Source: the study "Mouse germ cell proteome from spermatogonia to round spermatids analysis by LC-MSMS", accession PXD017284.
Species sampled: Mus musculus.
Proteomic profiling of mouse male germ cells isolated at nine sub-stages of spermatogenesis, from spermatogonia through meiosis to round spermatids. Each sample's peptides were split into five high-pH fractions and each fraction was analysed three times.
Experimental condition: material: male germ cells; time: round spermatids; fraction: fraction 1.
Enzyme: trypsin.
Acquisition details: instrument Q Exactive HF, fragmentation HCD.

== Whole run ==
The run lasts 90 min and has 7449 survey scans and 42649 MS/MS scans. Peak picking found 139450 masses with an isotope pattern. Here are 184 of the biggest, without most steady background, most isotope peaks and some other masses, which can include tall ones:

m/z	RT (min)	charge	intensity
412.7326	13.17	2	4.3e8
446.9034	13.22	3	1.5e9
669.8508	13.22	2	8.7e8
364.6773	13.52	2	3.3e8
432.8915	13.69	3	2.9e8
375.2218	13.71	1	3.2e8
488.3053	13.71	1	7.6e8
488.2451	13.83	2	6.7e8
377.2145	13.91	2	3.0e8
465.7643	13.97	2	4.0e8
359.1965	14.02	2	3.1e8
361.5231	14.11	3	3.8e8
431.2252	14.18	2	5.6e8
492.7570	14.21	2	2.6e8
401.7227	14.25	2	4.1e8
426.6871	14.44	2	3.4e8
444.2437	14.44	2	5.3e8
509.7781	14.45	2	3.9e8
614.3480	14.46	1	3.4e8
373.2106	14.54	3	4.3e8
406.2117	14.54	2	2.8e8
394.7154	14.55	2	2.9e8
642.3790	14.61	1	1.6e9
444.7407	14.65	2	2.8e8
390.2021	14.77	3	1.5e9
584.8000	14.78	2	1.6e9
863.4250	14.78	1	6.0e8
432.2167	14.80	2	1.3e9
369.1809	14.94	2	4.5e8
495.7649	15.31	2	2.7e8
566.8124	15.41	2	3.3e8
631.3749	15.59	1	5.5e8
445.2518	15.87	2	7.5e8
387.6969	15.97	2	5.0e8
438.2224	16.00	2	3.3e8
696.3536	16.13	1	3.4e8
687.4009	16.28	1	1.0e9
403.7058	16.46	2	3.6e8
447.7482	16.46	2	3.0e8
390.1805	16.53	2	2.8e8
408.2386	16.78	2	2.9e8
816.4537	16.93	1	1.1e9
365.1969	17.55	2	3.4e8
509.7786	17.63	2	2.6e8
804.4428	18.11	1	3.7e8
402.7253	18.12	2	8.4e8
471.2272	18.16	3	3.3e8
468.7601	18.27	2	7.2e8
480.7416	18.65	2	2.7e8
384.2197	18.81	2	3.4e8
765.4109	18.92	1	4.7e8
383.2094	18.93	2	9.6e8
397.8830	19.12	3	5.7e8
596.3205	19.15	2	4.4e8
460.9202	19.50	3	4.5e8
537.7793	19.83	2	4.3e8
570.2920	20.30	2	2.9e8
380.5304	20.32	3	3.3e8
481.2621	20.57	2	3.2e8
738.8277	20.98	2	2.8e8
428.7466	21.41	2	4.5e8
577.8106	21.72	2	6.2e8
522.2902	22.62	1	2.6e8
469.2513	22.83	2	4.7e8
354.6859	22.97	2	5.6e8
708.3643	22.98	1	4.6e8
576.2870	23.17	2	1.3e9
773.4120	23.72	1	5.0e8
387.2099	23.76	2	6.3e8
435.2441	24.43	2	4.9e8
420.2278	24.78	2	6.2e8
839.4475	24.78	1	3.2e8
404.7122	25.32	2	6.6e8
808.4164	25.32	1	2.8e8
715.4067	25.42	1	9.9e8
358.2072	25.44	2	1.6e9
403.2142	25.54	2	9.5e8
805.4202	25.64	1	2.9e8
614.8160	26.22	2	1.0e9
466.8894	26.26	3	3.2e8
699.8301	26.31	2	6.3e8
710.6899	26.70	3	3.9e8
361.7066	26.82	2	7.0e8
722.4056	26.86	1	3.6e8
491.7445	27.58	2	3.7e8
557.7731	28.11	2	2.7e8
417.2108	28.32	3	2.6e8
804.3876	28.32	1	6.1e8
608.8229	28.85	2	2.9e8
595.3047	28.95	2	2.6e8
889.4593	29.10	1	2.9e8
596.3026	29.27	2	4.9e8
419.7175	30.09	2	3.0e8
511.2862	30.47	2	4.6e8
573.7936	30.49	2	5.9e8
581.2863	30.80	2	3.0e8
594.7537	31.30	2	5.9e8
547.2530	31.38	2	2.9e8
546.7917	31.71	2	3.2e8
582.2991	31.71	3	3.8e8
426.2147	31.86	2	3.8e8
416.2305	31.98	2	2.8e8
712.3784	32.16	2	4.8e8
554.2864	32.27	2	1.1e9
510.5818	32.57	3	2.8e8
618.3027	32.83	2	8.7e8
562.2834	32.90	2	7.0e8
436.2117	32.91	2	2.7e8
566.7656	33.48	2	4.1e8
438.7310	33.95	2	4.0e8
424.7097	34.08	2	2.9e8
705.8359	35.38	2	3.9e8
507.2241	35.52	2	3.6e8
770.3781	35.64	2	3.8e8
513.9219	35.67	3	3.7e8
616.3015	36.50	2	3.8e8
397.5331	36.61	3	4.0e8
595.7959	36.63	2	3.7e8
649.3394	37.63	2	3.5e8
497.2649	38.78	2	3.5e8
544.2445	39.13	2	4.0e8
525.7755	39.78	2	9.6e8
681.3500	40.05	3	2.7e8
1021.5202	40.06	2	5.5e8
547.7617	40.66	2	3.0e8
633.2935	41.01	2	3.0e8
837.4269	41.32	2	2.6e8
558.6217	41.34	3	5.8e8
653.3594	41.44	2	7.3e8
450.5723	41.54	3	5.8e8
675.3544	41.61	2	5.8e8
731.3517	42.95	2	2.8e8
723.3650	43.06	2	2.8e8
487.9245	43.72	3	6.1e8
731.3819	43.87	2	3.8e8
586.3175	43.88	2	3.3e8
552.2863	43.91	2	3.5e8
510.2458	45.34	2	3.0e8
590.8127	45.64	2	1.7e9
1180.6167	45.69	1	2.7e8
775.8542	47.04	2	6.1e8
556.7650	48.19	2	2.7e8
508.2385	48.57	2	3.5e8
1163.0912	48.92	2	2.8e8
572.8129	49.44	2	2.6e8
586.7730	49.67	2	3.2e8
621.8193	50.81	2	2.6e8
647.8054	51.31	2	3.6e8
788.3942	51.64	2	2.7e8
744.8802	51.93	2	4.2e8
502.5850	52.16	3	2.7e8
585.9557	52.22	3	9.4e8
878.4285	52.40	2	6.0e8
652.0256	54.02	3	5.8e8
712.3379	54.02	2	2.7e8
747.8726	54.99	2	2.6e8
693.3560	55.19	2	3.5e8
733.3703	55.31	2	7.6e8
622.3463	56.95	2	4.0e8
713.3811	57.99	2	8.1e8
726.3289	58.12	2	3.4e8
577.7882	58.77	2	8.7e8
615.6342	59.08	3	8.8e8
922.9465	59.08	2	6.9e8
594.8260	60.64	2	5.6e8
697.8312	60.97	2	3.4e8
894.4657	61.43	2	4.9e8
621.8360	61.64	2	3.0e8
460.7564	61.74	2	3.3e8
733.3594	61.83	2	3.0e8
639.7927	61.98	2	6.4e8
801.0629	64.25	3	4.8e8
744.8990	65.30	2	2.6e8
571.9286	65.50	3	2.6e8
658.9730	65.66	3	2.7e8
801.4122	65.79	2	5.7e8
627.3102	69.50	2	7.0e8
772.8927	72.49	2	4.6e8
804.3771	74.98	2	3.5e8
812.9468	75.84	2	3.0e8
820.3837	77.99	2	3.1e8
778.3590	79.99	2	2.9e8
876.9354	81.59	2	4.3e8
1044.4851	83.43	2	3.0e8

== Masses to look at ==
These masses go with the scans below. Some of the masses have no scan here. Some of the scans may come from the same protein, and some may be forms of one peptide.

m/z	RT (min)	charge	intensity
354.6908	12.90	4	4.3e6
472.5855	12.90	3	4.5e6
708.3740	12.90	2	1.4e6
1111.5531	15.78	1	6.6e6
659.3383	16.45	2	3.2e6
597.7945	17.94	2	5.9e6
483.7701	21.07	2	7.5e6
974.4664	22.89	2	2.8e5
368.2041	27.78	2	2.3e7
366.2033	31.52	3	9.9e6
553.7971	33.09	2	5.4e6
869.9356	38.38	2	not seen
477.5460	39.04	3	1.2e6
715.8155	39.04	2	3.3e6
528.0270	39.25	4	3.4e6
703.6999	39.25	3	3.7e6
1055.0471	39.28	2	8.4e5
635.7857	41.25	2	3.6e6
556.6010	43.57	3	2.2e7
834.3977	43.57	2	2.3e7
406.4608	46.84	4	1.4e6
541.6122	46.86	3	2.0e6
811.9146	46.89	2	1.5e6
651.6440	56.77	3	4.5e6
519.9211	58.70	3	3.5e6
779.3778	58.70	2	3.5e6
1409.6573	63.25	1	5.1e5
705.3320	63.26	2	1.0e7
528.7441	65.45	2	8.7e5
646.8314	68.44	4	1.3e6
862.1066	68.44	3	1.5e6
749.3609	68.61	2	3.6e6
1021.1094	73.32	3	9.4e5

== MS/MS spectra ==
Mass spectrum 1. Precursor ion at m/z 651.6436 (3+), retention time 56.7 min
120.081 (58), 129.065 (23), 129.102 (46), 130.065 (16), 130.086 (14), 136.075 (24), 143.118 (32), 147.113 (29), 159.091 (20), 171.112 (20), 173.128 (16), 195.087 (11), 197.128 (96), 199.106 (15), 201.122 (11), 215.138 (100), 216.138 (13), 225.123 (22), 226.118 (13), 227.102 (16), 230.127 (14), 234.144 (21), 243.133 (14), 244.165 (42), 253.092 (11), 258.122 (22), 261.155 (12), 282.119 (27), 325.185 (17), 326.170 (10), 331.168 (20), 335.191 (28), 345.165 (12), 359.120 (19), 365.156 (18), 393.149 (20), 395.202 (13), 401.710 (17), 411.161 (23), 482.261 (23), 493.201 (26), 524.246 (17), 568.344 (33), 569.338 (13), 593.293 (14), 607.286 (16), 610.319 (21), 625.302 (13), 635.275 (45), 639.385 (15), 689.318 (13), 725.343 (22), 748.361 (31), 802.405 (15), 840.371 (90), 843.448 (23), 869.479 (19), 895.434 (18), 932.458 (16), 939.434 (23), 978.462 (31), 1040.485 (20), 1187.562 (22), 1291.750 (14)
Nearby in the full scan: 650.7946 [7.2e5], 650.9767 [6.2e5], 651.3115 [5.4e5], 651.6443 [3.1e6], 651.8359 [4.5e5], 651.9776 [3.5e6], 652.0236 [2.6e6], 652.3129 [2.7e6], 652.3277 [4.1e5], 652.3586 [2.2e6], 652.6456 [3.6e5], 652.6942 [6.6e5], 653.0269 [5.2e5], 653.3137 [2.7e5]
What each peak is: a2 = 215.138; y7 = 840.371; imm(F) = 120.081; y1-H2O = 129.102; b6-H2O = 635.275; b7-H2O = 748.361; y1 = 147.113; y3 = 335.191; internal SGH = 282.119; internal ESGH = 411.161; y8 = 939.434; y4 = 482.261; y6 = 725.343; y10 = 1187.562; b2-H2O = 225.123; y5 = 610.319; y2 = 234.144; y9 = 1040.485; internal N(deam)DQ = 359.120; b8-H2O = 895.434; internal TV-CO = 173.128; b2 = 243.133; y1-NH3 = 130.086; y5-NH3 = 593.293; internal SGHI = 395.202; internal TV = 201.122; internal GH = 195.087
Call: EIESGHIFTVN(deam)DQFTSK
Posterior probability: 0.99

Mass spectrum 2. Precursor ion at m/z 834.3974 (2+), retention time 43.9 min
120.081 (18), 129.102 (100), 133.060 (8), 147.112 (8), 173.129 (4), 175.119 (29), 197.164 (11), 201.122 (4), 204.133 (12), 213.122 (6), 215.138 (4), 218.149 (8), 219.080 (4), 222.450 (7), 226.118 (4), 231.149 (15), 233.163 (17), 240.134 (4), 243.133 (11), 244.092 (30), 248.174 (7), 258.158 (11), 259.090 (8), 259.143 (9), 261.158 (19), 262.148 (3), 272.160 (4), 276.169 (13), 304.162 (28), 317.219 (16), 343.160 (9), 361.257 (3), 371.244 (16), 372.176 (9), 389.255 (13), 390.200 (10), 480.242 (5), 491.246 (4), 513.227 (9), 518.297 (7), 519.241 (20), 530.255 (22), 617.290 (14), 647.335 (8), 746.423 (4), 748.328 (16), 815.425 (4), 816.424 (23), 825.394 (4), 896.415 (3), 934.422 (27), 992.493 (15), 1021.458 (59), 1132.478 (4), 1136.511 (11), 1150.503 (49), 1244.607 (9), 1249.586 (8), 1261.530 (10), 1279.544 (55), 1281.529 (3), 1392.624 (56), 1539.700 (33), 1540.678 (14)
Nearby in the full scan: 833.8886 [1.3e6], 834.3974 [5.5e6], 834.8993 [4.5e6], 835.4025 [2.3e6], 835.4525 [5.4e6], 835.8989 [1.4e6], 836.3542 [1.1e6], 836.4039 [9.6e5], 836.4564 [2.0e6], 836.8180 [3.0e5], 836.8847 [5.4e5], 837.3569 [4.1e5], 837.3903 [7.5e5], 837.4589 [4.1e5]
What each peak is: y9 = 1021.458; y12 = 1392.624; y11 = 1279.544; y10 = 1150.503; y13 = 1539.700; y1 = 175.119; y2 = 304.162; y8 = 934.422; b7-NH3 = 816.424; y4 = 530.255; internal FLEE = 519.241; internal FL = 261.158; imm(F) = 120.081; internal FL-CO = 233.163; y6 = 748.328; b3-H2O = 371.244; y5 = 617.290; b3 = 389.255; b2 = 276.169; internal LE = 243.133; b2-H2O = 258.158; y11-H2O = 1261.530; internal FLE = 390.200; internal LEE = 372.176; y4-NH3 = 513.227; b2-NH3 = 259.143; b5 = 647.335; internal EE = 259.090; a2 = 248.174; b4 = 518.297; y10-H2O = 1132.478; internal LE-CO = 215.138; b7-H2O = 815.425; parent-H2O++ = 825.394; internal SM = 219.080; a3 = 361.257
Call: KFLEESVSMSPEER
Posterior probability: 0.99

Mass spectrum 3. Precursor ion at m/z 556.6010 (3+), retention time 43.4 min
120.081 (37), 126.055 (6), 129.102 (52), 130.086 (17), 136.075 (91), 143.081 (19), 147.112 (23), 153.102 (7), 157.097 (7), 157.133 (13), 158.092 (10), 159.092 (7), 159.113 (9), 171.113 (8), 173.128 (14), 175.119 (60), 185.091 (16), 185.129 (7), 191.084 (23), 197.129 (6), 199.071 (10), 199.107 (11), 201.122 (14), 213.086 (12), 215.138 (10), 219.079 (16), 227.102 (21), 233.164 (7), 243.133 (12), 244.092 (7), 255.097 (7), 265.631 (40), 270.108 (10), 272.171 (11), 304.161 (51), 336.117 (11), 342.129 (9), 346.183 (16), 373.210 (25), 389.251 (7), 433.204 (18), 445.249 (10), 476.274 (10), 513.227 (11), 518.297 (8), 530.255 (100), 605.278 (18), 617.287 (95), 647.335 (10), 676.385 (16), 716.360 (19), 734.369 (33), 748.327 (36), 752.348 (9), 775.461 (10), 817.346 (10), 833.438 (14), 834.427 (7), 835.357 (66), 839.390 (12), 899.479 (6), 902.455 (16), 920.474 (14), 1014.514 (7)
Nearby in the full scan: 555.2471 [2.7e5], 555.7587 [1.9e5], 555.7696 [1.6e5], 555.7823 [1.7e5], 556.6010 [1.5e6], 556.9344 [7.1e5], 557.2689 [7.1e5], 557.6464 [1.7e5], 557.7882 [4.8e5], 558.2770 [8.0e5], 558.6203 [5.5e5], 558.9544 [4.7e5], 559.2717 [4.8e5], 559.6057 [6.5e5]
Same neutral mass as scan 2, at another charge and at about the same time. Shared peaks include scan 2's b3, b4, b5, y1, y2, y4, y5 and y6.
What each peak is: y4 = 530.255; y5 = 617.287; y7 = 835.357; y1 = 175.119; y2 = 304.161; y4++ = 265.631; imm(F) = 120.081; y6 = 748.327; b6 = 734.369; internal SM-CO = 191.084; internal PE = 227.102; b6-H2O = 716.360; y3 = 433.204; internal SP = 185.091; internal SM = 219.079; b8-H2O = 902.455; b7 = 833.438; b8 = 920.474; internal LE = 243.133; internal PE-CO = 199.107; y4-NH3 = 513.227; y1-NH3 = 158.092; b5 = 647.335; y7-H2O = 817.346; internal LE-CO = 215.138; b4 = 518.297; b3 = 389.251; internal SP-CO = 157.097
Call: KFLEESVSMSPEER
Posterior probability: 0.99

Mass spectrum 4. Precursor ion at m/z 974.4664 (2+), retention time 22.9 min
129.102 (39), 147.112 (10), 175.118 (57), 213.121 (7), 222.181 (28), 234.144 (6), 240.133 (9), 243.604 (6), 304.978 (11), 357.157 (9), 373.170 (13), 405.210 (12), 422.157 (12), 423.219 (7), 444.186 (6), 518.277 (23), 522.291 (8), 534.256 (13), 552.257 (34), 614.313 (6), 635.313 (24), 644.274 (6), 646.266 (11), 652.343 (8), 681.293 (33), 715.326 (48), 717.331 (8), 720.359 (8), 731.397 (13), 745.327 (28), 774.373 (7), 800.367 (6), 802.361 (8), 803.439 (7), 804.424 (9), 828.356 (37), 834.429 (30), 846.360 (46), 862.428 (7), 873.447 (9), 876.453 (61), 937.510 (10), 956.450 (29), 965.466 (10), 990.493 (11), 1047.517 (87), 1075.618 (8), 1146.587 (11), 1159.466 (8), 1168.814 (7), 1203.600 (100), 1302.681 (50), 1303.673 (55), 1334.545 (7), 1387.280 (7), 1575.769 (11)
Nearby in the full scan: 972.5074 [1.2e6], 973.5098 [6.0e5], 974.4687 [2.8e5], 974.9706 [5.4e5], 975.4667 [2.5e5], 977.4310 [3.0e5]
What each peak is: y13 = 1203.600; y11 = 1047.517; y1 = 175.118; y14 iso1 = 1303.673; y14 = 1302.681; b7 = 745.327; y6 = 635.313; y5 = 534.256; b3 = 373.170; y12 = 1146.587; y17 = 1575.769; b6 = 646.266; y10 = 990.493; parent-H2O++ = 965.466; b2-H2O = 240.133; b8 = 802.361; y8 = 862.428
Call: KEDGSEVGVGGAQVTGSNTR
Posterior probability: 0.99

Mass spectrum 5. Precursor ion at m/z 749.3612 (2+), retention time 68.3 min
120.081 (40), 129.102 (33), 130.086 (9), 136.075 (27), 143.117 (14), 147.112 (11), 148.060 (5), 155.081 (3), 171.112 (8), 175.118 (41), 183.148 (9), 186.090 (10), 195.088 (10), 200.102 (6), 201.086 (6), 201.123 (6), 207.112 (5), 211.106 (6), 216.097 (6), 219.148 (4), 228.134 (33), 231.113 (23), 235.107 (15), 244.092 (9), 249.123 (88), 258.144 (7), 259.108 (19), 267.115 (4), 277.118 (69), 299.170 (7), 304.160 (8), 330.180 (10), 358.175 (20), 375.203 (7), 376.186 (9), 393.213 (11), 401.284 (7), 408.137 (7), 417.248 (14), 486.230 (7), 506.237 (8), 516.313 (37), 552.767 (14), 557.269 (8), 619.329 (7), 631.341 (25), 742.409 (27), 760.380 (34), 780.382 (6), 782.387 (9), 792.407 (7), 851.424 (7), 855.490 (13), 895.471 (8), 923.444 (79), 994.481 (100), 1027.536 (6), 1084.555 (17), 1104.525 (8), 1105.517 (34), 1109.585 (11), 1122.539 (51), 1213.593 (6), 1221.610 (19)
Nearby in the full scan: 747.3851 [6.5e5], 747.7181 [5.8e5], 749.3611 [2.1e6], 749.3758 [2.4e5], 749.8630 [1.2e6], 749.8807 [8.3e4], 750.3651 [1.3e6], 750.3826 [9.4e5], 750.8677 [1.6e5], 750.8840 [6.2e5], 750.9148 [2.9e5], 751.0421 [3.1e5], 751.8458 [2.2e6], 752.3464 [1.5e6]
What each peak is: y8 = 994.481; a2 = 249.123; y7 = 923.444; b2 = 277.118; y9 = 1122.539; y1 = 175.118; imm(F) = 120.081; y4 = 516.313; y9-NH3 = 1105.517; y6 = 760.380; internal VQ = 228.134; imm(Y) = 136.075; y5 = 631.341; b3-H2O = 358.175; y10 = 1221.610; b2-H2O = 259.108; internal AY = 235.107; y9-H2O++ = 552.767; y3 = 417.248; b3 = 376.186; y2 = 304.160; b5-H2O = 557.269; y9-H2O = 1104.525; b4-H2O = 486.230; internal VQA = 299.170; internal FVQ = 375.203; internal YED = 408.137; internal QA = 200.102; internal AY-CO = 207.112
Call: EFVQAYEDVLER
Posterior probability: 0.99

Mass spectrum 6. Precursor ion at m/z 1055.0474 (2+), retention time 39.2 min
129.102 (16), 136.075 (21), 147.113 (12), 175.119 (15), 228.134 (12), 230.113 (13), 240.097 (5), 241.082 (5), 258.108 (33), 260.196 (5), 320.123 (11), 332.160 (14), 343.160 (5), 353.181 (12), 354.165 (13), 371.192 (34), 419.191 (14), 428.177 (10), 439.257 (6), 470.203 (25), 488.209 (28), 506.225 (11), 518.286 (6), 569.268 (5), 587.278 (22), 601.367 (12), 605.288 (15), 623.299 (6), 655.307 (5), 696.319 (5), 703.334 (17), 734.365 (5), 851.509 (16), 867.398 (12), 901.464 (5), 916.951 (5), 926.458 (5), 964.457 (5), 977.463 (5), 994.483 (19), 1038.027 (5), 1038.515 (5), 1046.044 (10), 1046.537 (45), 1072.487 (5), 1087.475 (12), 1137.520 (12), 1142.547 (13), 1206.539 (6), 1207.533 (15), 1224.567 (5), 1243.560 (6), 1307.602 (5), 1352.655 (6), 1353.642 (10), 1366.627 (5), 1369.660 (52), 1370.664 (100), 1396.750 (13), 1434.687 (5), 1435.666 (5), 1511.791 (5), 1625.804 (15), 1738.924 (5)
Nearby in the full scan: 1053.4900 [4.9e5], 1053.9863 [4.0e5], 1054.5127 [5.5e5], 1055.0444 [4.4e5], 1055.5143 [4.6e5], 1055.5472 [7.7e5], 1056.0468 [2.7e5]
What each peak is: parent-NH3++ = 1046.537; b3 = 371.192; b2 = 258.108; y1-H2O = 129.102; y7 = 851.509; y14 = 1625.804; a2 = 230.113; y12 = 1396.750; b3-NH3 = 354.165; b15-NH3++ = 867.398; b3-H2O = 353.181; y5 = 601.367; y1 = 147.113; parent-H2O++ = 1046.044; y13 = 1511.791; y2 = 260.196; y15 = 1738.924; internal IND = 343.160; b6-NH3 = 696.319; b2-NH3 = 241.082; b2-H2O = 240.097
Call: QELINDSTNKDHLNQVIK
Posterior probability: 0.99

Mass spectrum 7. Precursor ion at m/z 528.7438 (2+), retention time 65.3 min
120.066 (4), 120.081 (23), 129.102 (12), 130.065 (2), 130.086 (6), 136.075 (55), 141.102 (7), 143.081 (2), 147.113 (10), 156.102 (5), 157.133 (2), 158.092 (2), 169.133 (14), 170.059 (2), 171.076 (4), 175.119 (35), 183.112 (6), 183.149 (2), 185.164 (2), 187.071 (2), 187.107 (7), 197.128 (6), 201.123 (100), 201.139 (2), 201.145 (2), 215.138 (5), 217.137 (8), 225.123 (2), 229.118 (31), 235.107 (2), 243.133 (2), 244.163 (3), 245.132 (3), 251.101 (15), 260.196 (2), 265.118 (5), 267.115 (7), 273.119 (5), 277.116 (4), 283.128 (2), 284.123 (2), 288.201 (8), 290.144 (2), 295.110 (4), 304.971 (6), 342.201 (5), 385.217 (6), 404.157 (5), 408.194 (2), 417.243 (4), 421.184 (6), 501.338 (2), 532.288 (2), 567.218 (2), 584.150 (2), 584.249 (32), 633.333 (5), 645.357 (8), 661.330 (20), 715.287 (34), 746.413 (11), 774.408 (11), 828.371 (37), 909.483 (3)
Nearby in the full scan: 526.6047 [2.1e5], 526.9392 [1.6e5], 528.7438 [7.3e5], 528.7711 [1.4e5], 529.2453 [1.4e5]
What each peak is: a2 = 201.123; imm(Y) = 136.075; y6 = 828.371; y1 = 175.119; y5 = 715.287; y4 = 584.249; b2 = 229.118; internal LM-CO = 217.137; internal MY-CO = 267.115; y3 = 421.184; y2-NH3 = 273.119; b3 = 342.201; y3-NH3 = 404.157; internal MY = 295.110; internal LM = 245.132; y2 = 290.144; y1-NH3 = 158.092; y4-NH3 = 567.218; internal LMY = 408.194
Call: DILMYMDR
Posterior probability: 0.99
Further peaks fit a co-eluting peptide: RIDFELYT/2 at m/z 528.77, with y1 = 120.066; y2 = 283.128; b3 = 385.217; b4 = 532.288; b5 = 661.330; b6 = 774.408

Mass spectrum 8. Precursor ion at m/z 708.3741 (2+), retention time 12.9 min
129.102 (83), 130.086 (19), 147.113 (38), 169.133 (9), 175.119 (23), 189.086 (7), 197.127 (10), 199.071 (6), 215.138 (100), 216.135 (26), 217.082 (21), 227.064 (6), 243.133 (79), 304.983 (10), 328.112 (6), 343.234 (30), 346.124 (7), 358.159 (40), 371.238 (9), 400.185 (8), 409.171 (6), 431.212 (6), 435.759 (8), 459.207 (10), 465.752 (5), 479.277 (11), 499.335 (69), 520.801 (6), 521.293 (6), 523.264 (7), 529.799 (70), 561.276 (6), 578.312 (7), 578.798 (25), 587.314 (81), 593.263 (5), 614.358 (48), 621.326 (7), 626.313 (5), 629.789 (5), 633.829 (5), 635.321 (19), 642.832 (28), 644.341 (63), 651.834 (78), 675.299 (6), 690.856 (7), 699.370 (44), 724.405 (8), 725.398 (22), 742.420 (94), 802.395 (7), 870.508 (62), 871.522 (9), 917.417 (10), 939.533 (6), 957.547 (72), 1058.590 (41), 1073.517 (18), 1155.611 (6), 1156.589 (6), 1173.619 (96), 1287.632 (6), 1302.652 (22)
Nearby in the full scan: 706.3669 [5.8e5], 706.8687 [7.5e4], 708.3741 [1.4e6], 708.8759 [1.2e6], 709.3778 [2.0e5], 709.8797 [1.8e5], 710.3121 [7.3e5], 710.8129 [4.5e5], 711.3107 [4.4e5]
What each peak is: a2 = 215.138; y10 = 1173.619; y6 = 742.420; y1-H2O = 129.102; y10++ = 587.314; b2 = 243.133; y11++ = 651.834; y8 = 957.547; y9++ = 529.799; y4 = 499.335; y7 = 870.508; y5 = 614.358; parent-H2O++ = 699.370; y9 = 1058.590; b3 = 358.159; y1 = 147.113; y3 = 343.234; y11-H2O++ = 642.832; internal SK = 216.135; y10-NH3++ = 578.798; y11 = 1302.652; y6-NH3 = 725.398; internal DT = 217.082; y1-NH3 = 130.086; b11++ = 635.321; b9 = 1073.517; y8++ = 479.277; b8 = 917.417; b4 = 459.207; internal PV = 197.127; internal PV-CO = 169.133; y7++ = 435.759; y6-H2O = 724.405; internal EDT = 346.124; y10-H2O++ = 578.312; internal TS = 189.086; b7 = 802.395; a4 = 431.212; internal DT-H2O = 199.071; y10-H2O = 1155.611; internal EDT-H2O = 328.112; y9-NH3++ = 521.293; y10-NH3 = 1156.589; y8-H2O = 939.533; y9-H2O++ = 520.801; b11-H2O++ = 626.313
Call: IEDTSKQDRPVK
Posterior probability: 0.99

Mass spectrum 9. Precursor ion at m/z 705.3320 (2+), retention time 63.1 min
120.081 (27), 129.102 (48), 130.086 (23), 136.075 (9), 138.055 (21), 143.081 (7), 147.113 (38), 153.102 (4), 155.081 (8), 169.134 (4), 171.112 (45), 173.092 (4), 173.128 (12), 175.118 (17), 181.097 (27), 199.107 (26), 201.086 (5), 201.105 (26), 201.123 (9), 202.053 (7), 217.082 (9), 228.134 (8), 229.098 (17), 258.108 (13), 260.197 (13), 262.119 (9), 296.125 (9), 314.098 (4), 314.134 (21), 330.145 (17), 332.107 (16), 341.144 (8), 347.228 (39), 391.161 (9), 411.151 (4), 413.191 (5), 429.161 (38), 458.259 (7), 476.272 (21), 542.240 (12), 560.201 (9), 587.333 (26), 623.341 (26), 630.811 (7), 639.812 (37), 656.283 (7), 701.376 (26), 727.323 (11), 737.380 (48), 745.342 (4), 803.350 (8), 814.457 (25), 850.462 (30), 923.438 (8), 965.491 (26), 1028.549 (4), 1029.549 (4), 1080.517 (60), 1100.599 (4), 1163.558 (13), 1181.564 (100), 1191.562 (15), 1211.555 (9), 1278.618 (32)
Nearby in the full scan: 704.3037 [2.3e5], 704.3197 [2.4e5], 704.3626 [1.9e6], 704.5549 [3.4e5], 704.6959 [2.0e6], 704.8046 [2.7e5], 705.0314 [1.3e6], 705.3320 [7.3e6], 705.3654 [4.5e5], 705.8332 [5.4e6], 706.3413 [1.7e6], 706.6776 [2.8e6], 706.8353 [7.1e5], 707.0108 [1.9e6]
What each peak is: y10 = 1181.564; y9 = 1080.517; y1-H2O = 129.102; y6 = 737.380; internal PT-CO = 171.112; y3 = 347.228; internal PTDD = 429.161; y1 = 147.113; y11++ = 639.812; y11 = 1278.618; y7 = 850.462; internal PT-H2O = 181.097; imm(F) = 120.081; y5 = 623.341; a2 = 201.105; internal PT = 199.107; y8 = 965.491; y1-NH3 = 130.086; y4 = 476.272; internal PTD = 314.134; b3 = 330.145; b2 = 229.098; internal TDD = 332.107; y10-H2O = 1163.558; y2 = 260.197; internal SL-CO = 173.128; internal PTDDI = 542.240; internal SL = 201.123; internal PTD-H2O = 296.125; b5 = 560.201; internal NFE = 391.161; internal NF = 262.119; internal TD = 217.082; internal IN = 228.134; internal PTDDIN = 656.283; y4-H2O = 458.259; y11-H2O++ = 630.811; internal TDD-H2O = 314.098
Call: MPTDDINFESLK
Posterior probability: 0.99

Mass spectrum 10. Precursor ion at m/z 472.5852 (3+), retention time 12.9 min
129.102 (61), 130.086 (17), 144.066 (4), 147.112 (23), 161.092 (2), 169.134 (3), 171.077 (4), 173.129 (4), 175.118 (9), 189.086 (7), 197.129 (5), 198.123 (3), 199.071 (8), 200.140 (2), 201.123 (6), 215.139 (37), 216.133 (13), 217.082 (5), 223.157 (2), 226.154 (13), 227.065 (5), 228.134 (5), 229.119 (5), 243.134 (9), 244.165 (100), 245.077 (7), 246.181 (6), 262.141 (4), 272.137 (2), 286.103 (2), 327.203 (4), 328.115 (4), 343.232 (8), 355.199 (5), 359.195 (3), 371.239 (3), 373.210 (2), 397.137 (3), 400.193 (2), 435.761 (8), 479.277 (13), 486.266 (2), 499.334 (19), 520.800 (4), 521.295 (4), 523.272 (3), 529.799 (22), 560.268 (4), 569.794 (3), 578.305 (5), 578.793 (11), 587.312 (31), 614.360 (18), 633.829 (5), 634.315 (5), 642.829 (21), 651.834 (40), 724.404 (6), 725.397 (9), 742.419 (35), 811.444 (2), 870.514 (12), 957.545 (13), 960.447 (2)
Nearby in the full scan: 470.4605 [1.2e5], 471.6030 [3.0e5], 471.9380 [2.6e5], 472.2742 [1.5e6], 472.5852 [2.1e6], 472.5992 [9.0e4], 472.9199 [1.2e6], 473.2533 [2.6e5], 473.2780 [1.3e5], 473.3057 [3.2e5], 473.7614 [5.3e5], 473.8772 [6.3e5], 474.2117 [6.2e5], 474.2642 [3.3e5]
The same neutral mass as scan 8, at another charge and at about the same time. The peaks in common include scan 8's y6, y7, y7++, y8, y8++, y9++, y10++ and y11++.
What each peak is: y1-H2O = 129.102; y11++ = 651.834; a2 = 215.139; y6 = 742.419; y10++ = 587.312; y1 = 147.112; y9++ = 529.799; y11-H2O++ = 642.829; y4 = 499.334; y5 = 614.360; y1-NH3 = 130.086; y8++ = 479.277; internal SK = 216.133; y8 = 957.545; y7 = 870.514; b2 = 243.134; y6-NH3 = 725.397; y3 = 343.232; internal DT-H2O = 199.071; y7++ = 435.761; internal TS = 189.086; internal ED = 245.077; y2 = 246.181; y6-H2O = 724.404; y10-H2O++ = 578.305; internal ED-H2O = 227.065; internal DT = 217.082; internal PV = 197.129; internal TS-H2O = 171.077; y9-H2O++ = 520.800; internal PV-CO = 169.134; internal SK-H2O = 198.123; internal QDR = 400.193; internal DR = 272.137; internal TS-CO = 161.092
Call: IEDTSKQDRPVK
Posterior probability: 0.99

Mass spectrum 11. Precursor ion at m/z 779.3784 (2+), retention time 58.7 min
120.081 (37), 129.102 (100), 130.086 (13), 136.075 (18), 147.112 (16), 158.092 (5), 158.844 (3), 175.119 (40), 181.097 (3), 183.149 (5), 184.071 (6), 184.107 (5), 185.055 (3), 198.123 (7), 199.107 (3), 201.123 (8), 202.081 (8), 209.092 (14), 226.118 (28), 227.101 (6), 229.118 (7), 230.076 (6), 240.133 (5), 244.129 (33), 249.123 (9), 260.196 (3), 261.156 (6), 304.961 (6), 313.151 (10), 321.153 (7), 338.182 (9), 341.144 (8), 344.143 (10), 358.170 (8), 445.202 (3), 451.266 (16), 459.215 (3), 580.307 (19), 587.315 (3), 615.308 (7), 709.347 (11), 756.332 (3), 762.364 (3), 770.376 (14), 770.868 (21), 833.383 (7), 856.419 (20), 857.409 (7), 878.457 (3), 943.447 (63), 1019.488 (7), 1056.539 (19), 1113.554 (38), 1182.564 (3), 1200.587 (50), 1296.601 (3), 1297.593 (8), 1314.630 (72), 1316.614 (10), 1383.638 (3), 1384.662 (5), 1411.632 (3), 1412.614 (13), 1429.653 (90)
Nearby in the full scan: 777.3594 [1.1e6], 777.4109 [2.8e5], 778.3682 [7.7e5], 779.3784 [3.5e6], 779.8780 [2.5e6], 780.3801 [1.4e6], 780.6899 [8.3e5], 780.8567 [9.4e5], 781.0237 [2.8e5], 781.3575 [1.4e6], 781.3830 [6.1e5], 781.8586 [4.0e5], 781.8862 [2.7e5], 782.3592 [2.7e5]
What each peak is: y12 = 1429.653; y11 = 1314.630; y7 = 943.447; y10 = 1200.587; y1 = 175.119; y9 = 1113.554; imm(F) = 120.081; b2 = 244.129; b2-H2O = 226.118; parent-NH3++ = 770.868; y6 = 856.419; y4 = 580.307; y8 = 1056.539; imm(Y) = 136.075; y3 = 451.266; parent-H2O++ = 770.376; y5 = 709.347; y2 = 338.182; b3-NH3 = 341.144; b3 = 358.170; y11-NH3 = 1297.593; internal LS = 201.123; internal NS = 202.081; y2-NH3 = 321.153; b6 = 615.308; internal NS-H2O = 184.071; b2-NH3 = 227.101; internal N(deam)N = 230.076; y1-NH3 = 158.092; a6 = 587.315; b12 = 1383.638; b4 = 445.202
Call: KN(deam)NSGLSFEELYR
Posterior probability: 0.99

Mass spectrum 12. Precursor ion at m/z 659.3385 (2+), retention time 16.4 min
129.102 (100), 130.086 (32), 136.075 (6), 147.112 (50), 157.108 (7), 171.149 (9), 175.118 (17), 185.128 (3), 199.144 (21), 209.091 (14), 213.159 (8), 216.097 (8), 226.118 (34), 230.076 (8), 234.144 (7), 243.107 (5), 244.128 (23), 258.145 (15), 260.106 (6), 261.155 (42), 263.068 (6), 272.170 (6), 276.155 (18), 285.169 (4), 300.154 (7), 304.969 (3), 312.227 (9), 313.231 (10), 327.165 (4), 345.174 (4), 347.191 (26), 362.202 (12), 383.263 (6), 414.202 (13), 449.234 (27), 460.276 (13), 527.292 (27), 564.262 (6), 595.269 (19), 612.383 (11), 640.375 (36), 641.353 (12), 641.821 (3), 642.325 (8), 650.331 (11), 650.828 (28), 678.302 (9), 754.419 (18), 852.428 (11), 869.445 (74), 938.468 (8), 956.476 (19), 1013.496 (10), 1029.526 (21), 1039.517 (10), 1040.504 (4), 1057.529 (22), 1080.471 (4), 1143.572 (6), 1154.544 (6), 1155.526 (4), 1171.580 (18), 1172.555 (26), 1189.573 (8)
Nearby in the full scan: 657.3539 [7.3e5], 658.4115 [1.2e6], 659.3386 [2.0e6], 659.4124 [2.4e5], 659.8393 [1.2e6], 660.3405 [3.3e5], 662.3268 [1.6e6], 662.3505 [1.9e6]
What each peak is: y1-H2O = 129.102; b7 = 869.445; y1 = 147.112; y2 = 261.155; b5 = 640.375; y1-NH3 = 130.086; parent-NH3++ = 650.828; b4 = 527.292; y4 = 449.234; y2-NH3 = 244.128; b9 = 1057.529; a9 = 1029.526; b8 = 956.476; b6 = 754.419; y3 = 362.202; a5 = 612.383; parent-H2O++ = 650.331; b9-H2O = 1039.517; y6 = 678.302; internal TN = 216.097; internal ND = 230.076; b8-H2O = 938.468; y5 = 564.262; b10-NH3 = 1154.544; b2 = 285.169; y3-NH3 = 345.174; b9-NH3 = 1040.504
Call: RQELINDSTNK
Posterior probability: 0.99

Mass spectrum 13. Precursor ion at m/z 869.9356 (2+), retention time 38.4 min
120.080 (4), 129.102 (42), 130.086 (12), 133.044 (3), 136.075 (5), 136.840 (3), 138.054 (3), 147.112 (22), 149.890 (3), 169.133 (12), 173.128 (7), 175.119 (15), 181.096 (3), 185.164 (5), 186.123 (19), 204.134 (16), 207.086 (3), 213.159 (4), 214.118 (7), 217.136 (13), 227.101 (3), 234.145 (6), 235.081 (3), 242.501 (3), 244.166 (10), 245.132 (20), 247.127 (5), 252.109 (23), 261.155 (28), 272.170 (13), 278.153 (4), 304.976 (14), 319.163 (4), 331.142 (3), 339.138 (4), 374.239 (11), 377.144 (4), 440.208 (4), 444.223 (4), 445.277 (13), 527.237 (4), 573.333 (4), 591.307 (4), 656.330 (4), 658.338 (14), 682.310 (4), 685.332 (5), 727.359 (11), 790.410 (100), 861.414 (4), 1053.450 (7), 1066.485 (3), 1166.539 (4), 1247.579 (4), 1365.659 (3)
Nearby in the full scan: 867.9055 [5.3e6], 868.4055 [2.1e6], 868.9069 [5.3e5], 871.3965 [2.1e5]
What each peak is: y1-H2O = 129.102; y3 = 261.155; b2 = 252.109; y1 = 147.112; y2-H2O = 186.123; y2 = 204.134; y5 = 445.277; y1-NH3 = 130.086; y4 = 374.239; b9 = 1053.450; y6 = 573.333; b10 = 1166.539; parent-NH3++ = 861.414; b9++ = 527.237; b6 = 682.310; b3 = 339.138; b2-NH3 = 235.081
Call: HNSTLENQEIQAIGGK
Posterior probability: 0.99

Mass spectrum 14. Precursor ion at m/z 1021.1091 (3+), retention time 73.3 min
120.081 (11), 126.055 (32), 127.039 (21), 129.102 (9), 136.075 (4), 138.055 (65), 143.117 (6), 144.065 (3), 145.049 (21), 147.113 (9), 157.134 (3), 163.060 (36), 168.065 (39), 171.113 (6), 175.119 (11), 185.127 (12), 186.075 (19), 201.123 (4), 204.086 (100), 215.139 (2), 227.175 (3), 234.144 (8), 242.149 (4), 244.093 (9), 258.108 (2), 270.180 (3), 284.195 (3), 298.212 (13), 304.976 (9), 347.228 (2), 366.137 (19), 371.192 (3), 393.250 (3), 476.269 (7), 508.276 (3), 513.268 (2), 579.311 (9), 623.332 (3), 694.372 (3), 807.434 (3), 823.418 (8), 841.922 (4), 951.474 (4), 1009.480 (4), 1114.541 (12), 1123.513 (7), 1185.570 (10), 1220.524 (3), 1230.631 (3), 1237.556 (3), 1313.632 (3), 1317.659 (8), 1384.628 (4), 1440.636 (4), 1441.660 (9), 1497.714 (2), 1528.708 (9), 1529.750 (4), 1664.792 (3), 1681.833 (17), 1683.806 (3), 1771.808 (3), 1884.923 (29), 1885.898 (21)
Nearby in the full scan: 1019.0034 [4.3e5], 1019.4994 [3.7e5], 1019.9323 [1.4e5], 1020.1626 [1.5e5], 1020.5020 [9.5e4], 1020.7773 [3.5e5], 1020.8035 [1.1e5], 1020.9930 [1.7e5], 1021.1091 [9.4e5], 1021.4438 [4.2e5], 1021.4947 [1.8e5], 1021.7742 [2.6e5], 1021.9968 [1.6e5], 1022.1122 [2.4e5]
What each peak is: ox HexNAc = 204.086; ox HexNAc fragment = 138.055; ox HexNAc-2H2O = 168.065; Y1 = 1884.923; ox HexNAc-H2O = 186.075; ox HexHexNAc = 366.137; Y0 = 1681.833; b3 = 298.212; b2 = 185.127; imm(F) = 120.081; y1 = 147.113; y5 = 579.311; y1-H2O = 129.102; y10 = 1123.513; internal VA = 171.113; internal VA-CO = 143.117; y12 = 1384.628; y9 = 1009.480; y11-NH3 = 1220.524; a2 = 157.134; ox HexNAc fragment = 144.065; y4 = 508.276; y11 = 1237.556; internal LL = 227.175; y3 = 393.250; y7 = 807.434; y13 = 1497.714
Call: ALLFN(HexNAc2Hex6)NSDEVADFVK isolated at M+1
Posterior probability: 0.90

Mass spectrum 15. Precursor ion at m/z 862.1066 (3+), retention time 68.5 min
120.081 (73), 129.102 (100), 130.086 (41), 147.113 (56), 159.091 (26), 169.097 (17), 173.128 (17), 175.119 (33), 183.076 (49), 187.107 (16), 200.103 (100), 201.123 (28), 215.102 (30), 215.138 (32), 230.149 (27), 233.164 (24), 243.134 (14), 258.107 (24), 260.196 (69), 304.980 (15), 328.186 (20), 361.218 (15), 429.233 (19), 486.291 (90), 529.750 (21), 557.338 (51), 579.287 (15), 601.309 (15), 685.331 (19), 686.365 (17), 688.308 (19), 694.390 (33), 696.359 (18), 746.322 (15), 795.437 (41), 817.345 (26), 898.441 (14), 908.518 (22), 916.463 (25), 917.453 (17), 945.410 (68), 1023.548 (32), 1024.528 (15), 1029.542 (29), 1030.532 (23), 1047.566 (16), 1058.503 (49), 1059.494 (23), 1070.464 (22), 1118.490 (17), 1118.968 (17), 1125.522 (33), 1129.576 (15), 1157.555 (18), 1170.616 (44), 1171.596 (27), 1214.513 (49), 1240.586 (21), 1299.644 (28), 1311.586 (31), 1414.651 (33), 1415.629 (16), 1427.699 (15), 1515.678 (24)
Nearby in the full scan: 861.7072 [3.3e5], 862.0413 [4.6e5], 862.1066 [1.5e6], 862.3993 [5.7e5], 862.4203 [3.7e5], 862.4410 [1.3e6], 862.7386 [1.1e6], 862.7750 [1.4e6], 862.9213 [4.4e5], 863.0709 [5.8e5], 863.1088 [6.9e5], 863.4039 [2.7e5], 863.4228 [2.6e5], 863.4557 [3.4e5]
What each peak is: y1-H2O = 129.102; y4 = 486.291; imm(F) = 120.081; y2 = 260.196; y1 = 147.113; b5 = 557.338; y10 = 1170.616; y1-NH3 = 130.086; y7 = 795.437; y6 = 694.390; y9 = 1023.548; b2 = 215.102; b9 = 1029.542; y11 = 1299.644; b8 = 916.463; y8 = 908.518; b3 = 328.186; b4 = 429.233; b6 = 686.365; a2 = 187.107; y12 = 1427.699; b8-H2O = 898.441
Call: VDITKETELQQEFDITHAPELK
Posterior probability: 0.99
Further peaks fit a co-eluting peptide: REGVDMEQLLSLGSSDGDEKYEK/3 at m/z 862.40, with b6 = 688.308; y5 = 696.359; b7 = 817.345; b8 = 945.410; y9 = 1070.464; y11 = 1214.513

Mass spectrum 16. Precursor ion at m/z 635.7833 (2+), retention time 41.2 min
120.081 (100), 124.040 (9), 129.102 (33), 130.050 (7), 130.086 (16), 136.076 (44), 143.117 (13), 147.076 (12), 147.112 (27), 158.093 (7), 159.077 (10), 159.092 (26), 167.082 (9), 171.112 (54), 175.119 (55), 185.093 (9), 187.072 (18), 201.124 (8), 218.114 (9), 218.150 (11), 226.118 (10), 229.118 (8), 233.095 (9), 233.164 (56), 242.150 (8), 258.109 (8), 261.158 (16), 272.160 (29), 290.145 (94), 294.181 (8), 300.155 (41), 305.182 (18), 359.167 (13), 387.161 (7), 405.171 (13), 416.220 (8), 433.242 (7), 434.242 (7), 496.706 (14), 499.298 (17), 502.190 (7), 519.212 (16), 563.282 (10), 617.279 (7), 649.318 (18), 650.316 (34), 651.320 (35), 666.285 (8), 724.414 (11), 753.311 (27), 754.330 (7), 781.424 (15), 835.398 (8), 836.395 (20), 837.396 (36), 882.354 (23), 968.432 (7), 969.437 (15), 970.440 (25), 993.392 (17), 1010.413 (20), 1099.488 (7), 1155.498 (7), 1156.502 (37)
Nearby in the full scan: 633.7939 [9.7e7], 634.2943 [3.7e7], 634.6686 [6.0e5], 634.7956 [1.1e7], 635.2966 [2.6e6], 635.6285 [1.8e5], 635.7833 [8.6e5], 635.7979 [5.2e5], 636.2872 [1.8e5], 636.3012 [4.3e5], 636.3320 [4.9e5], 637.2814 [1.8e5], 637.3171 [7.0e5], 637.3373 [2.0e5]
What each peak is: imm(F) = 120.081; y2 = 290.145; a2 = 233.164; y1 = 175.119; y6 = 753.311; y7 = 882.354; y8 = 1010.413; y8-NH3 = 993.392; y4 = 519.212; b2 = 261.158; y8-H2O++ = 496.706; y3 = 405.171; y5 = 666.285; y3-H2O = 387.161; y1-NH3 = 158.093; y4-NH3 = 502.190
Call: FLQESFNN(deam)DR
Posterior probability: 0.98

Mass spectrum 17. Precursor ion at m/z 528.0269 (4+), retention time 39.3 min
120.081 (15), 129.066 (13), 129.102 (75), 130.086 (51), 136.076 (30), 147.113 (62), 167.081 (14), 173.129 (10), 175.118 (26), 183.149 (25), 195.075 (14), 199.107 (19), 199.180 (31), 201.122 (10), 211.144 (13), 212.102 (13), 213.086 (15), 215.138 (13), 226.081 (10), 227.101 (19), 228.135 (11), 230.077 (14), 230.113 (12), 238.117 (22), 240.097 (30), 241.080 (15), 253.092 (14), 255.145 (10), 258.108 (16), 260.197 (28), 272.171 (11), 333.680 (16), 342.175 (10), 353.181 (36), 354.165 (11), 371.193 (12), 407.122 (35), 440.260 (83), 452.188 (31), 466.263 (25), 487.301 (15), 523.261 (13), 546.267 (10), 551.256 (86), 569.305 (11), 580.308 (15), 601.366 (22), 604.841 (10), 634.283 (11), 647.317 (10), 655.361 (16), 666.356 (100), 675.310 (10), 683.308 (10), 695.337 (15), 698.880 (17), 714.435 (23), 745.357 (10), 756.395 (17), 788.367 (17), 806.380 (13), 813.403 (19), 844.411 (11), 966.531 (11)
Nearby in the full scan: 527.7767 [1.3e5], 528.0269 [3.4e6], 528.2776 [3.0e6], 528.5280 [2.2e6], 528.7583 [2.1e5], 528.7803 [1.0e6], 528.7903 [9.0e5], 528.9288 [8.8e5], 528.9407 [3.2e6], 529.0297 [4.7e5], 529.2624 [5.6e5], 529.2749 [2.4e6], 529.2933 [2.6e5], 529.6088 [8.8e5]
Same neutral mass as scan 6, in a different charge state and at about the same time. The peaks in common include scan 6's b2, b3, y1, y2 and y5.
What each peak is: y1-H2O = 129.102; y1 = 147.113; y1-NH3 = 130.086; b3-H2O = 353.181; b2-H2O = 240.097; y2 = 260.197; y5 = 601.366; y12++ = 698.880; y13++ = 756.395; b2 = 258.108; y11++ = 655.361; y15+++ = 580.308; b2-NH3 = 241.080; b6-H2O = 695.337; a2 = 230.113; b3 = 371.193; b3-NH3 = 354.165; y8 = 966.531; internal NQV = 342.175; y10++ = 604.841
Call: QELINDSTNKDHLNQVIK
Posterior probability: 0.99
Further peaks fit a co-eluting peptide: DHGAAVPASLPEPAPR/3 at m/z 528.94, with y1 = 175.118; b2 = 253.092; y2 = 272.171; y4 = 440.260; b5 = 452.188; b6 = 551.256; y5 = 569.305; y6 = 666.356; b9 = 806.380

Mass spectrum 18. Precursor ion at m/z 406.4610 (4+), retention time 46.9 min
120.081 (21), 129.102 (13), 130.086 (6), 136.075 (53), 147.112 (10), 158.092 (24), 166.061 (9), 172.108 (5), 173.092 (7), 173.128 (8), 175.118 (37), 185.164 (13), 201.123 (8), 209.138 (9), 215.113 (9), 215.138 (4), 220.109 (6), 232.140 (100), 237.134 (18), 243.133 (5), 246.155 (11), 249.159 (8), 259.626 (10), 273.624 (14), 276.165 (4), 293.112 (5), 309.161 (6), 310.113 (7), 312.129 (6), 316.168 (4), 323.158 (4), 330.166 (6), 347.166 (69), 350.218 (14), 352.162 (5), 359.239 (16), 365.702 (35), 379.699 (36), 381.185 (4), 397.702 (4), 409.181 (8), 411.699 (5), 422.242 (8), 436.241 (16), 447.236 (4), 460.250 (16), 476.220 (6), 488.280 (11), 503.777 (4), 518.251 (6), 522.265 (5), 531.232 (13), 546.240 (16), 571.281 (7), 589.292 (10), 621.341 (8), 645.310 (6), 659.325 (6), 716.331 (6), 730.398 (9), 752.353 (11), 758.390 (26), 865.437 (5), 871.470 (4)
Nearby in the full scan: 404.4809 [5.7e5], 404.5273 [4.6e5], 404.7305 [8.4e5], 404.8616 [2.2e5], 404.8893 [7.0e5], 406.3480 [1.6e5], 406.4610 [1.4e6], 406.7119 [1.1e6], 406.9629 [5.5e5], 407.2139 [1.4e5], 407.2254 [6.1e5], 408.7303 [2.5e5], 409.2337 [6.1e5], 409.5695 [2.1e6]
What each peak is: y2 = 232.140; y3 = 347.166; imm(Y) = 136.075; y1 = 175.118; b7++ = 379.699; b7 = 758.390; y1-NH3 = 158.092; internal VH = 237.134; b8++ = 436.241; y4 = 460.250; b3 = 350.218; a2 = 185.164; y6 = 752.353; y5 = 589.292; internal VH-CO = 209.138; y2-NH3 = 215.113; a7 = 730.398; internal HVDG = 409.181; internal DGH = 310.113; y5-H2O = 571.281; internal YE = 293.112; internal HVD = 352.162; internal EL = 243.133; y7 = 865.437; b8 = 871.470; internal EL-CO = 215.138
Call: LVHVDGHLYELDGR
Posterior probability: 0.99

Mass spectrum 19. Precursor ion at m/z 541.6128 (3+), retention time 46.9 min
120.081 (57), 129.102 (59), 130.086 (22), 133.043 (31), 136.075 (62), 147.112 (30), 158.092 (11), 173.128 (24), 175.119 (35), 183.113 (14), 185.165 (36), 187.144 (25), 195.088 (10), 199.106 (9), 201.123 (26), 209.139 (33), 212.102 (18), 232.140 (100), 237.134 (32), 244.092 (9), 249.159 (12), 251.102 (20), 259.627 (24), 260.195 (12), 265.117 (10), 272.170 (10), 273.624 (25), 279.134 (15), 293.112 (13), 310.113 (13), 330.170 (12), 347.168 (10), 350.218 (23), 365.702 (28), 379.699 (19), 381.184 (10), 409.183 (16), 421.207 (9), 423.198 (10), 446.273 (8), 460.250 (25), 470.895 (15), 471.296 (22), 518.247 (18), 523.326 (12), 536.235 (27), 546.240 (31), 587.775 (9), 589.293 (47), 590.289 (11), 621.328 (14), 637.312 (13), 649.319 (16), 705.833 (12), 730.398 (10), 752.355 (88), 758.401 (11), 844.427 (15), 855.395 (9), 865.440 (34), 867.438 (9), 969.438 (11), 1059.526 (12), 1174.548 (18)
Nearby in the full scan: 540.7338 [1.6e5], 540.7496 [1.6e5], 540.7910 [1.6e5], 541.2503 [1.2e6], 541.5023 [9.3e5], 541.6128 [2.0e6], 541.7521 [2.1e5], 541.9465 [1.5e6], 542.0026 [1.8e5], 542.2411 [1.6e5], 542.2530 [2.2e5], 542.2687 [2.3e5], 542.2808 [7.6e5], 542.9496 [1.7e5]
The same neutral mass as scan 18, in a different charge state and at about the same time. Shared peaks include that scan's b7++, y1, y2, y3, y4, y5, y6 and y7.
What each peak is: y2 = 232.140; y6 = 752.355; imm(Y) = 136.075; y5 = 589.293; a2 = 185.165; y1 = 175.119; y7 = 865.440; internal VH-CO = 209.139; internal VH = 237.134; y4 = 460.250; b3 = 350.218; b7++ = 379.699; y10 = 1174.548; internal HVDG = 409.183; y12+++ = 470.895; b6 = 621.328; internal DGH = 310.113; y11++ = 637.312; internal YE = 293.112; y12++ = 705.833; y9 = 1059.526; b7 = 758.401; y1-NH3 = 158.092; internal YE-CO = 265.117; internal GH = 195.088; y3 = 347.168; internal DGHL = 423.198; a7 = 730.398; y10++ = 587.775
Call: LVHVDGHLYELDGR
Posterior probability: 0.99

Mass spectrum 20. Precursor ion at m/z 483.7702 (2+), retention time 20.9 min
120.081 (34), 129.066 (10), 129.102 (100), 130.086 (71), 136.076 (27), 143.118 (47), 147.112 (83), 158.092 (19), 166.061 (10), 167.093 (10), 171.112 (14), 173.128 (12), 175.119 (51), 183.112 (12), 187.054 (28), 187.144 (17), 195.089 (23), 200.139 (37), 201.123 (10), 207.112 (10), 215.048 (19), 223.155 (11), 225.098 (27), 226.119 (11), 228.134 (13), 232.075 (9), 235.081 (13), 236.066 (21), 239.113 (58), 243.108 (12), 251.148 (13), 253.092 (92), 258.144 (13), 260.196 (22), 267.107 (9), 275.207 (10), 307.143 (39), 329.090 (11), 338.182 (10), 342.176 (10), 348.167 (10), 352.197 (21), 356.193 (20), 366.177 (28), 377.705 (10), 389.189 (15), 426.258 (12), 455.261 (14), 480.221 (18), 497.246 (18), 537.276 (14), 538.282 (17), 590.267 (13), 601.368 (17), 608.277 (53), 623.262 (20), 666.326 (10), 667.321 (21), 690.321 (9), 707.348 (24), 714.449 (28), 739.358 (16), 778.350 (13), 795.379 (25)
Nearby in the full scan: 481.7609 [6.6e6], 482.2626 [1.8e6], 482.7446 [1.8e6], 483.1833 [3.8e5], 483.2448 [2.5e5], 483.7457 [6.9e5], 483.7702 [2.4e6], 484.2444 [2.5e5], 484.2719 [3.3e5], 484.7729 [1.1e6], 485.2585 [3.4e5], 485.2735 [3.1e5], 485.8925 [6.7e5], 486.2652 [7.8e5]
Against scan 17, the neutral mass is about 1142.55 Da lighter. Shared peaks include scan 17's y1, y2 and y5.
What each peak is: y1-H2O = 129.102; b2 = 253.092; y1 = 147.112; y1-NH3 = 130.086; b5 = 608.277; y6 = 714.449; b3 = 366.177; a2 = 225.098; b6 = 707.348; y2 = 260.196; internal LNQ = 356.193; b4 = 480.221; y5 = 601.368; internal LNQV = 455.261; b5-H2O = 590.267; b2-H2O = 235.081; y7++ = 426.258; a3 = 338.182; internal NQV = 342.176; b3-H2O = 348.167; b6-NH3 = 690.321
Call: DHLNQVIK
Posterior probability: 0.99

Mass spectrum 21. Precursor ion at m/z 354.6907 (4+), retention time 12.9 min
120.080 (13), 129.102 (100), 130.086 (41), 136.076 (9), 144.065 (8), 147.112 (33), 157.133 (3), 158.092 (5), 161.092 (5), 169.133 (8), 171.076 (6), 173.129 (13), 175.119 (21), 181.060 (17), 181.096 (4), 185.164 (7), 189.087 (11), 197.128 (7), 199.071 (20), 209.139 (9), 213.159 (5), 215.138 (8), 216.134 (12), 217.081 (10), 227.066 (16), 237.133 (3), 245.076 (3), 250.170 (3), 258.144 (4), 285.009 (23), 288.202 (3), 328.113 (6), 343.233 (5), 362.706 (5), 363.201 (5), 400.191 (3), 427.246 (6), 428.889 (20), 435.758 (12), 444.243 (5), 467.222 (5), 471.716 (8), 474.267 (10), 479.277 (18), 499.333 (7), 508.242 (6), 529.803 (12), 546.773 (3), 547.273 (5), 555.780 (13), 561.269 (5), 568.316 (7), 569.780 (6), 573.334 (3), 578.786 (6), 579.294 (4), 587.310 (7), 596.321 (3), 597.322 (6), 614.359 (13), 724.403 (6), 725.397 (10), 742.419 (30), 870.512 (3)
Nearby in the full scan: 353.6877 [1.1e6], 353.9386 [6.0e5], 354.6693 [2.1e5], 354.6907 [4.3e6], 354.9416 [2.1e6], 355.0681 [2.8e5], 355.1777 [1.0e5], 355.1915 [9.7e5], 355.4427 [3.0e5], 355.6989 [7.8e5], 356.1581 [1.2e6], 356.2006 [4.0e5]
Same neutral mass as scan 8, at another charge and at about the same time. The peaks in common include scan 8's y4, y5, y6, y7, y7++, y8++, y9++ and y10++.
What each peak is: y1-H2O = 129.102; y1-NH3 = 130.086; y1 = 147.112; y6 = 742.419; y8++ = 479.277; y5 = 614.359; y7++ = 435.758; y9++ = 529.803; y6-NH3 = 725.397; a2 = 215.138; y10++ = 587.310; y4 = 499.333; y6-H2O = 724.403; y7-NH3++ = 427.246; y6-NH3++ = 363.201; y3 = 343.233; y6-H2O++ = 362.706; internal QDR = 400.191; y7 = 870.512; y4++ = 250.170
Call: IEDTSKQDRPVK
Posterior probability: 0.99

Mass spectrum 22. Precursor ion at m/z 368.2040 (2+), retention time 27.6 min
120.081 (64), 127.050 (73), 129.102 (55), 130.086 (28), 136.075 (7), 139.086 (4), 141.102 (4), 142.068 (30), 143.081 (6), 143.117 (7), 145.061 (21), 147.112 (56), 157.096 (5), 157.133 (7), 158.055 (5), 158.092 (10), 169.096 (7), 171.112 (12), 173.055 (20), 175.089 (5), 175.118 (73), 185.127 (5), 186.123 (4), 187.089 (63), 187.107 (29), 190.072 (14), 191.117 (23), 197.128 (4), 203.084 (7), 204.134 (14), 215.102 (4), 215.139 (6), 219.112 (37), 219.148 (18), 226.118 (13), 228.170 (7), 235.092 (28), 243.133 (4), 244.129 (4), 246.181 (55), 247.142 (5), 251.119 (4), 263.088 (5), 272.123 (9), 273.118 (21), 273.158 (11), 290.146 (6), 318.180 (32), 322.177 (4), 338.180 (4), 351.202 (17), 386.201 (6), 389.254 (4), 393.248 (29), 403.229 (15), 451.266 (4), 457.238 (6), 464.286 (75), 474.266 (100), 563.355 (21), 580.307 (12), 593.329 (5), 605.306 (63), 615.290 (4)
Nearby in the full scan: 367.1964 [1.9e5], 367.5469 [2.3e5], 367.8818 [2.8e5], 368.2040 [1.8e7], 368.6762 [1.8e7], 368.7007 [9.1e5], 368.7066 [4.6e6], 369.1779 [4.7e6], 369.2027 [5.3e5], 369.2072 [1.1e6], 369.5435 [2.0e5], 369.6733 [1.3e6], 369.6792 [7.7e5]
What each peak is: y4 = 464.286; imm(F) = 120.081; y1 = 147.112; y1-H2O = 129.102; internal IFG = 318.180; y2-NH3 = 187.107; y1-NH3 = 130.086; y3 = 351.202; y2 = 204.134; b3 = 272.123; b2 = 143.081; y5 = 593.329; a3 = 244.129; y2-H2O = 186.123
Call: AAEIFGK
Posterior probability: 0.80
Alternative assignments: GDVAFVK (prob. 0.10)
More than one peptide fits the precursor and some of the fragments.

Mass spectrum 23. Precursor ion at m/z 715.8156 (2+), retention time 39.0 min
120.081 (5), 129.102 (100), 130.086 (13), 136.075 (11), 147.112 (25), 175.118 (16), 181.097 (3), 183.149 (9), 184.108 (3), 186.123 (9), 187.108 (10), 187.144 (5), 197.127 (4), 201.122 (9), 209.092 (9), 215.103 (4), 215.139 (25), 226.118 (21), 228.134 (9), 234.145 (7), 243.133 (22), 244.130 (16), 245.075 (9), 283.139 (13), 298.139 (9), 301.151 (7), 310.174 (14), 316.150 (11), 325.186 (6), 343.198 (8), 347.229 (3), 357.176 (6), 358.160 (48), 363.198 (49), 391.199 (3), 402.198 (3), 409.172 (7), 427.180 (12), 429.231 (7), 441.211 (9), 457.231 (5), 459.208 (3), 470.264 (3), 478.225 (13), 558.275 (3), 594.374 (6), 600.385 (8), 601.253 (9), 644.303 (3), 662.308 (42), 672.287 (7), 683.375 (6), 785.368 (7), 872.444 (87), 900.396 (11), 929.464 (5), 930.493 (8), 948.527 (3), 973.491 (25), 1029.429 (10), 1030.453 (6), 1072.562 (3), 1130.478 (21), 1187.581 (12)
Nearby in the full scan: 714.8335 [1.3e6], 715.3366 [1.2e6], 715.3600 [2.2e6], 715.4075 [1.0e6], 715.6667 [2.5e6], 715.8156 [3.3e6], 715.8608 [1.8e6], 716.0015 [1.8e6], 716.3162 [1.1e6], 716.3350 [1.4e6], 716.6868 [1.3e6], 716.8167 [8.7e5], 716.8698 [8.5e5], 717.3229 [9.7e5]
What each peak is: y1-H2O = 129.102; y1 = 147.112; y9 = 1130.478; y2 = 310.174; y1-NH3 = 130.086; b3-H2O = 283.139; y7 = 900.396; imm(Y) = 136.075; y8 = 1029.429; y3 = 441.211; y4 = 601.253; y5 = 672.287; y6 = 785.368; b3 = 301.151; b4 = 402.198
Call: N(deam)GKTEDLAC(cam)MYK
Posterior probability: 0.95

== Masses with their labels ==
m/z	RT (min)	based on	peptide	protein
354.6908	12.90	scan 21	IEDTSKQDRPVK	Pdilt
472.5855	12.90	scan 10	IEDTSKQDRPVK	Pdilt
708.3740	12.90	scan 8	IEDTSKQDRPVK	Pdilt
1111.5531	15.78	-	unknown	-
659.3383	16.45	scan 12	RQELINDSTNK	Pdilt
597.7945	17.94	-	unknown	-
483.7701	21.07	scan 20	DHLNQVIK	Pdilt
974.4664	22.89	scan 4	KEDGSEVGVGGAQVTGSNTR	Cul3
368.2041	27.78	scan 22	AAEIFGK (uncertain)	Pdilt, if the peptide is right
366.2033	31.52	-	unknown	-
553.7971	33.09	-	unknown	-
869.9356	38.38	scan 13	HNSTLENQEIQAIGGK	Rad17
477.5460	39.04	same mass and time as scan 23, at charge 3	N(deam)GKTEDLAC(cam)MYK	Cul3
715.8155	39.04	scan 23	N(deam)GKTEDLAC(cam)MYK	Cul3
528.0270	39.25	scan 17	QELINDSTNKDHLNQVIK	Pdilt
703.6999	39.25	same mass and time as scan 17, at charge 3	QELINDSTNKDHLNQVIK	Pdilt
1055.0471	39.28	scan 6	QELINDSTNKDHLNQVIK	Pdilt
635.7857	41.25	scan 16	FLQESFNN(deam)DR	Cul3
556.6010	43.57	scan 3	KFLEESVSMSPEER	Uchl3 (or a close relative)
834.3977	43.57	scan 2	KFLEESVSMSPEER	Uchl3 (or a close relative)
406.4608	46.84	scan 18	LVHVDGHLYELDGR	Uchl3
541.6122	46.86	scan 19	LVHVDGHLYELDGR	Uchl3
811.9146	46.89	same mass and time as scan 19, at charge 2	LVHVDGHLYELDGR	Uchl3
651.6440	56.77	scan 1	EIESGHIFTVN(deam)DQFTSK	Cul3
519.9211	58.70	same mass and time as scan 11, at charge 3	KN(deam)NSGLSFEELYR	Cul3
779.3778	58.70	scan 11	KN(deam)NSGLSFEELYR	Cul3
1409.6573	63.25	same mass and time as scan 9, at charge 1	MPTDDINFESLK	Pdilt
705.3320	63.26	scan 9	MPTDDINFESLK	Pdilt
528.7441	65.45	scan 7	DILMYMDR	Cul3
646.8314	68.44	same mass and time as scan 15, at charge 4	VDITKETELQQEFDITHAPELK	Pdilt
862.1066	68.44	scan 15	VDITKETELQQEFDITHAPELK	Pdilt
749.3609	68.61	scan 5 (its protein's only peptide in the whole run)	EFVQAYEDVLER	Macf1 (rests on one peptide)
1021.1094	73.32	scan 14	ALLFN(HexNAc2Hex6)NSDEVADFVK isolated at M+1	Pdilt

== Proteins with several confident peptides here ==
- Scans 1, 4, 7, 11, 16 and 23: 6 peptides of Cullin-3 (Cul3, Q9JLV5). These scans cover residues 47-59, 121-128, 290-301, 355-364, 569-588 and 652-668 of its 768 residues.
- Scans 2, 3, 18 and 19: 2 peptides of Ubiquitin carboxyl-terminal hydrolase isozyme L3 (Uchl3, Q9JKB1). These scans cover residues 121-134 and 173-186 of its 230 residues. 1 of the peptides could also come from a close relative.
- Scans 6, 8, 9, 10, 12, 14, 15, 17, 20 and 21: 7 peptides of Protein disulfide-isomerase-like protein of the testis (Pdilt, Q9DAN1). These scans cover residues 98-119, 153-167, 230-248, 346-357 and 531-542 of its 588 residues. Scan 22 may belong here too.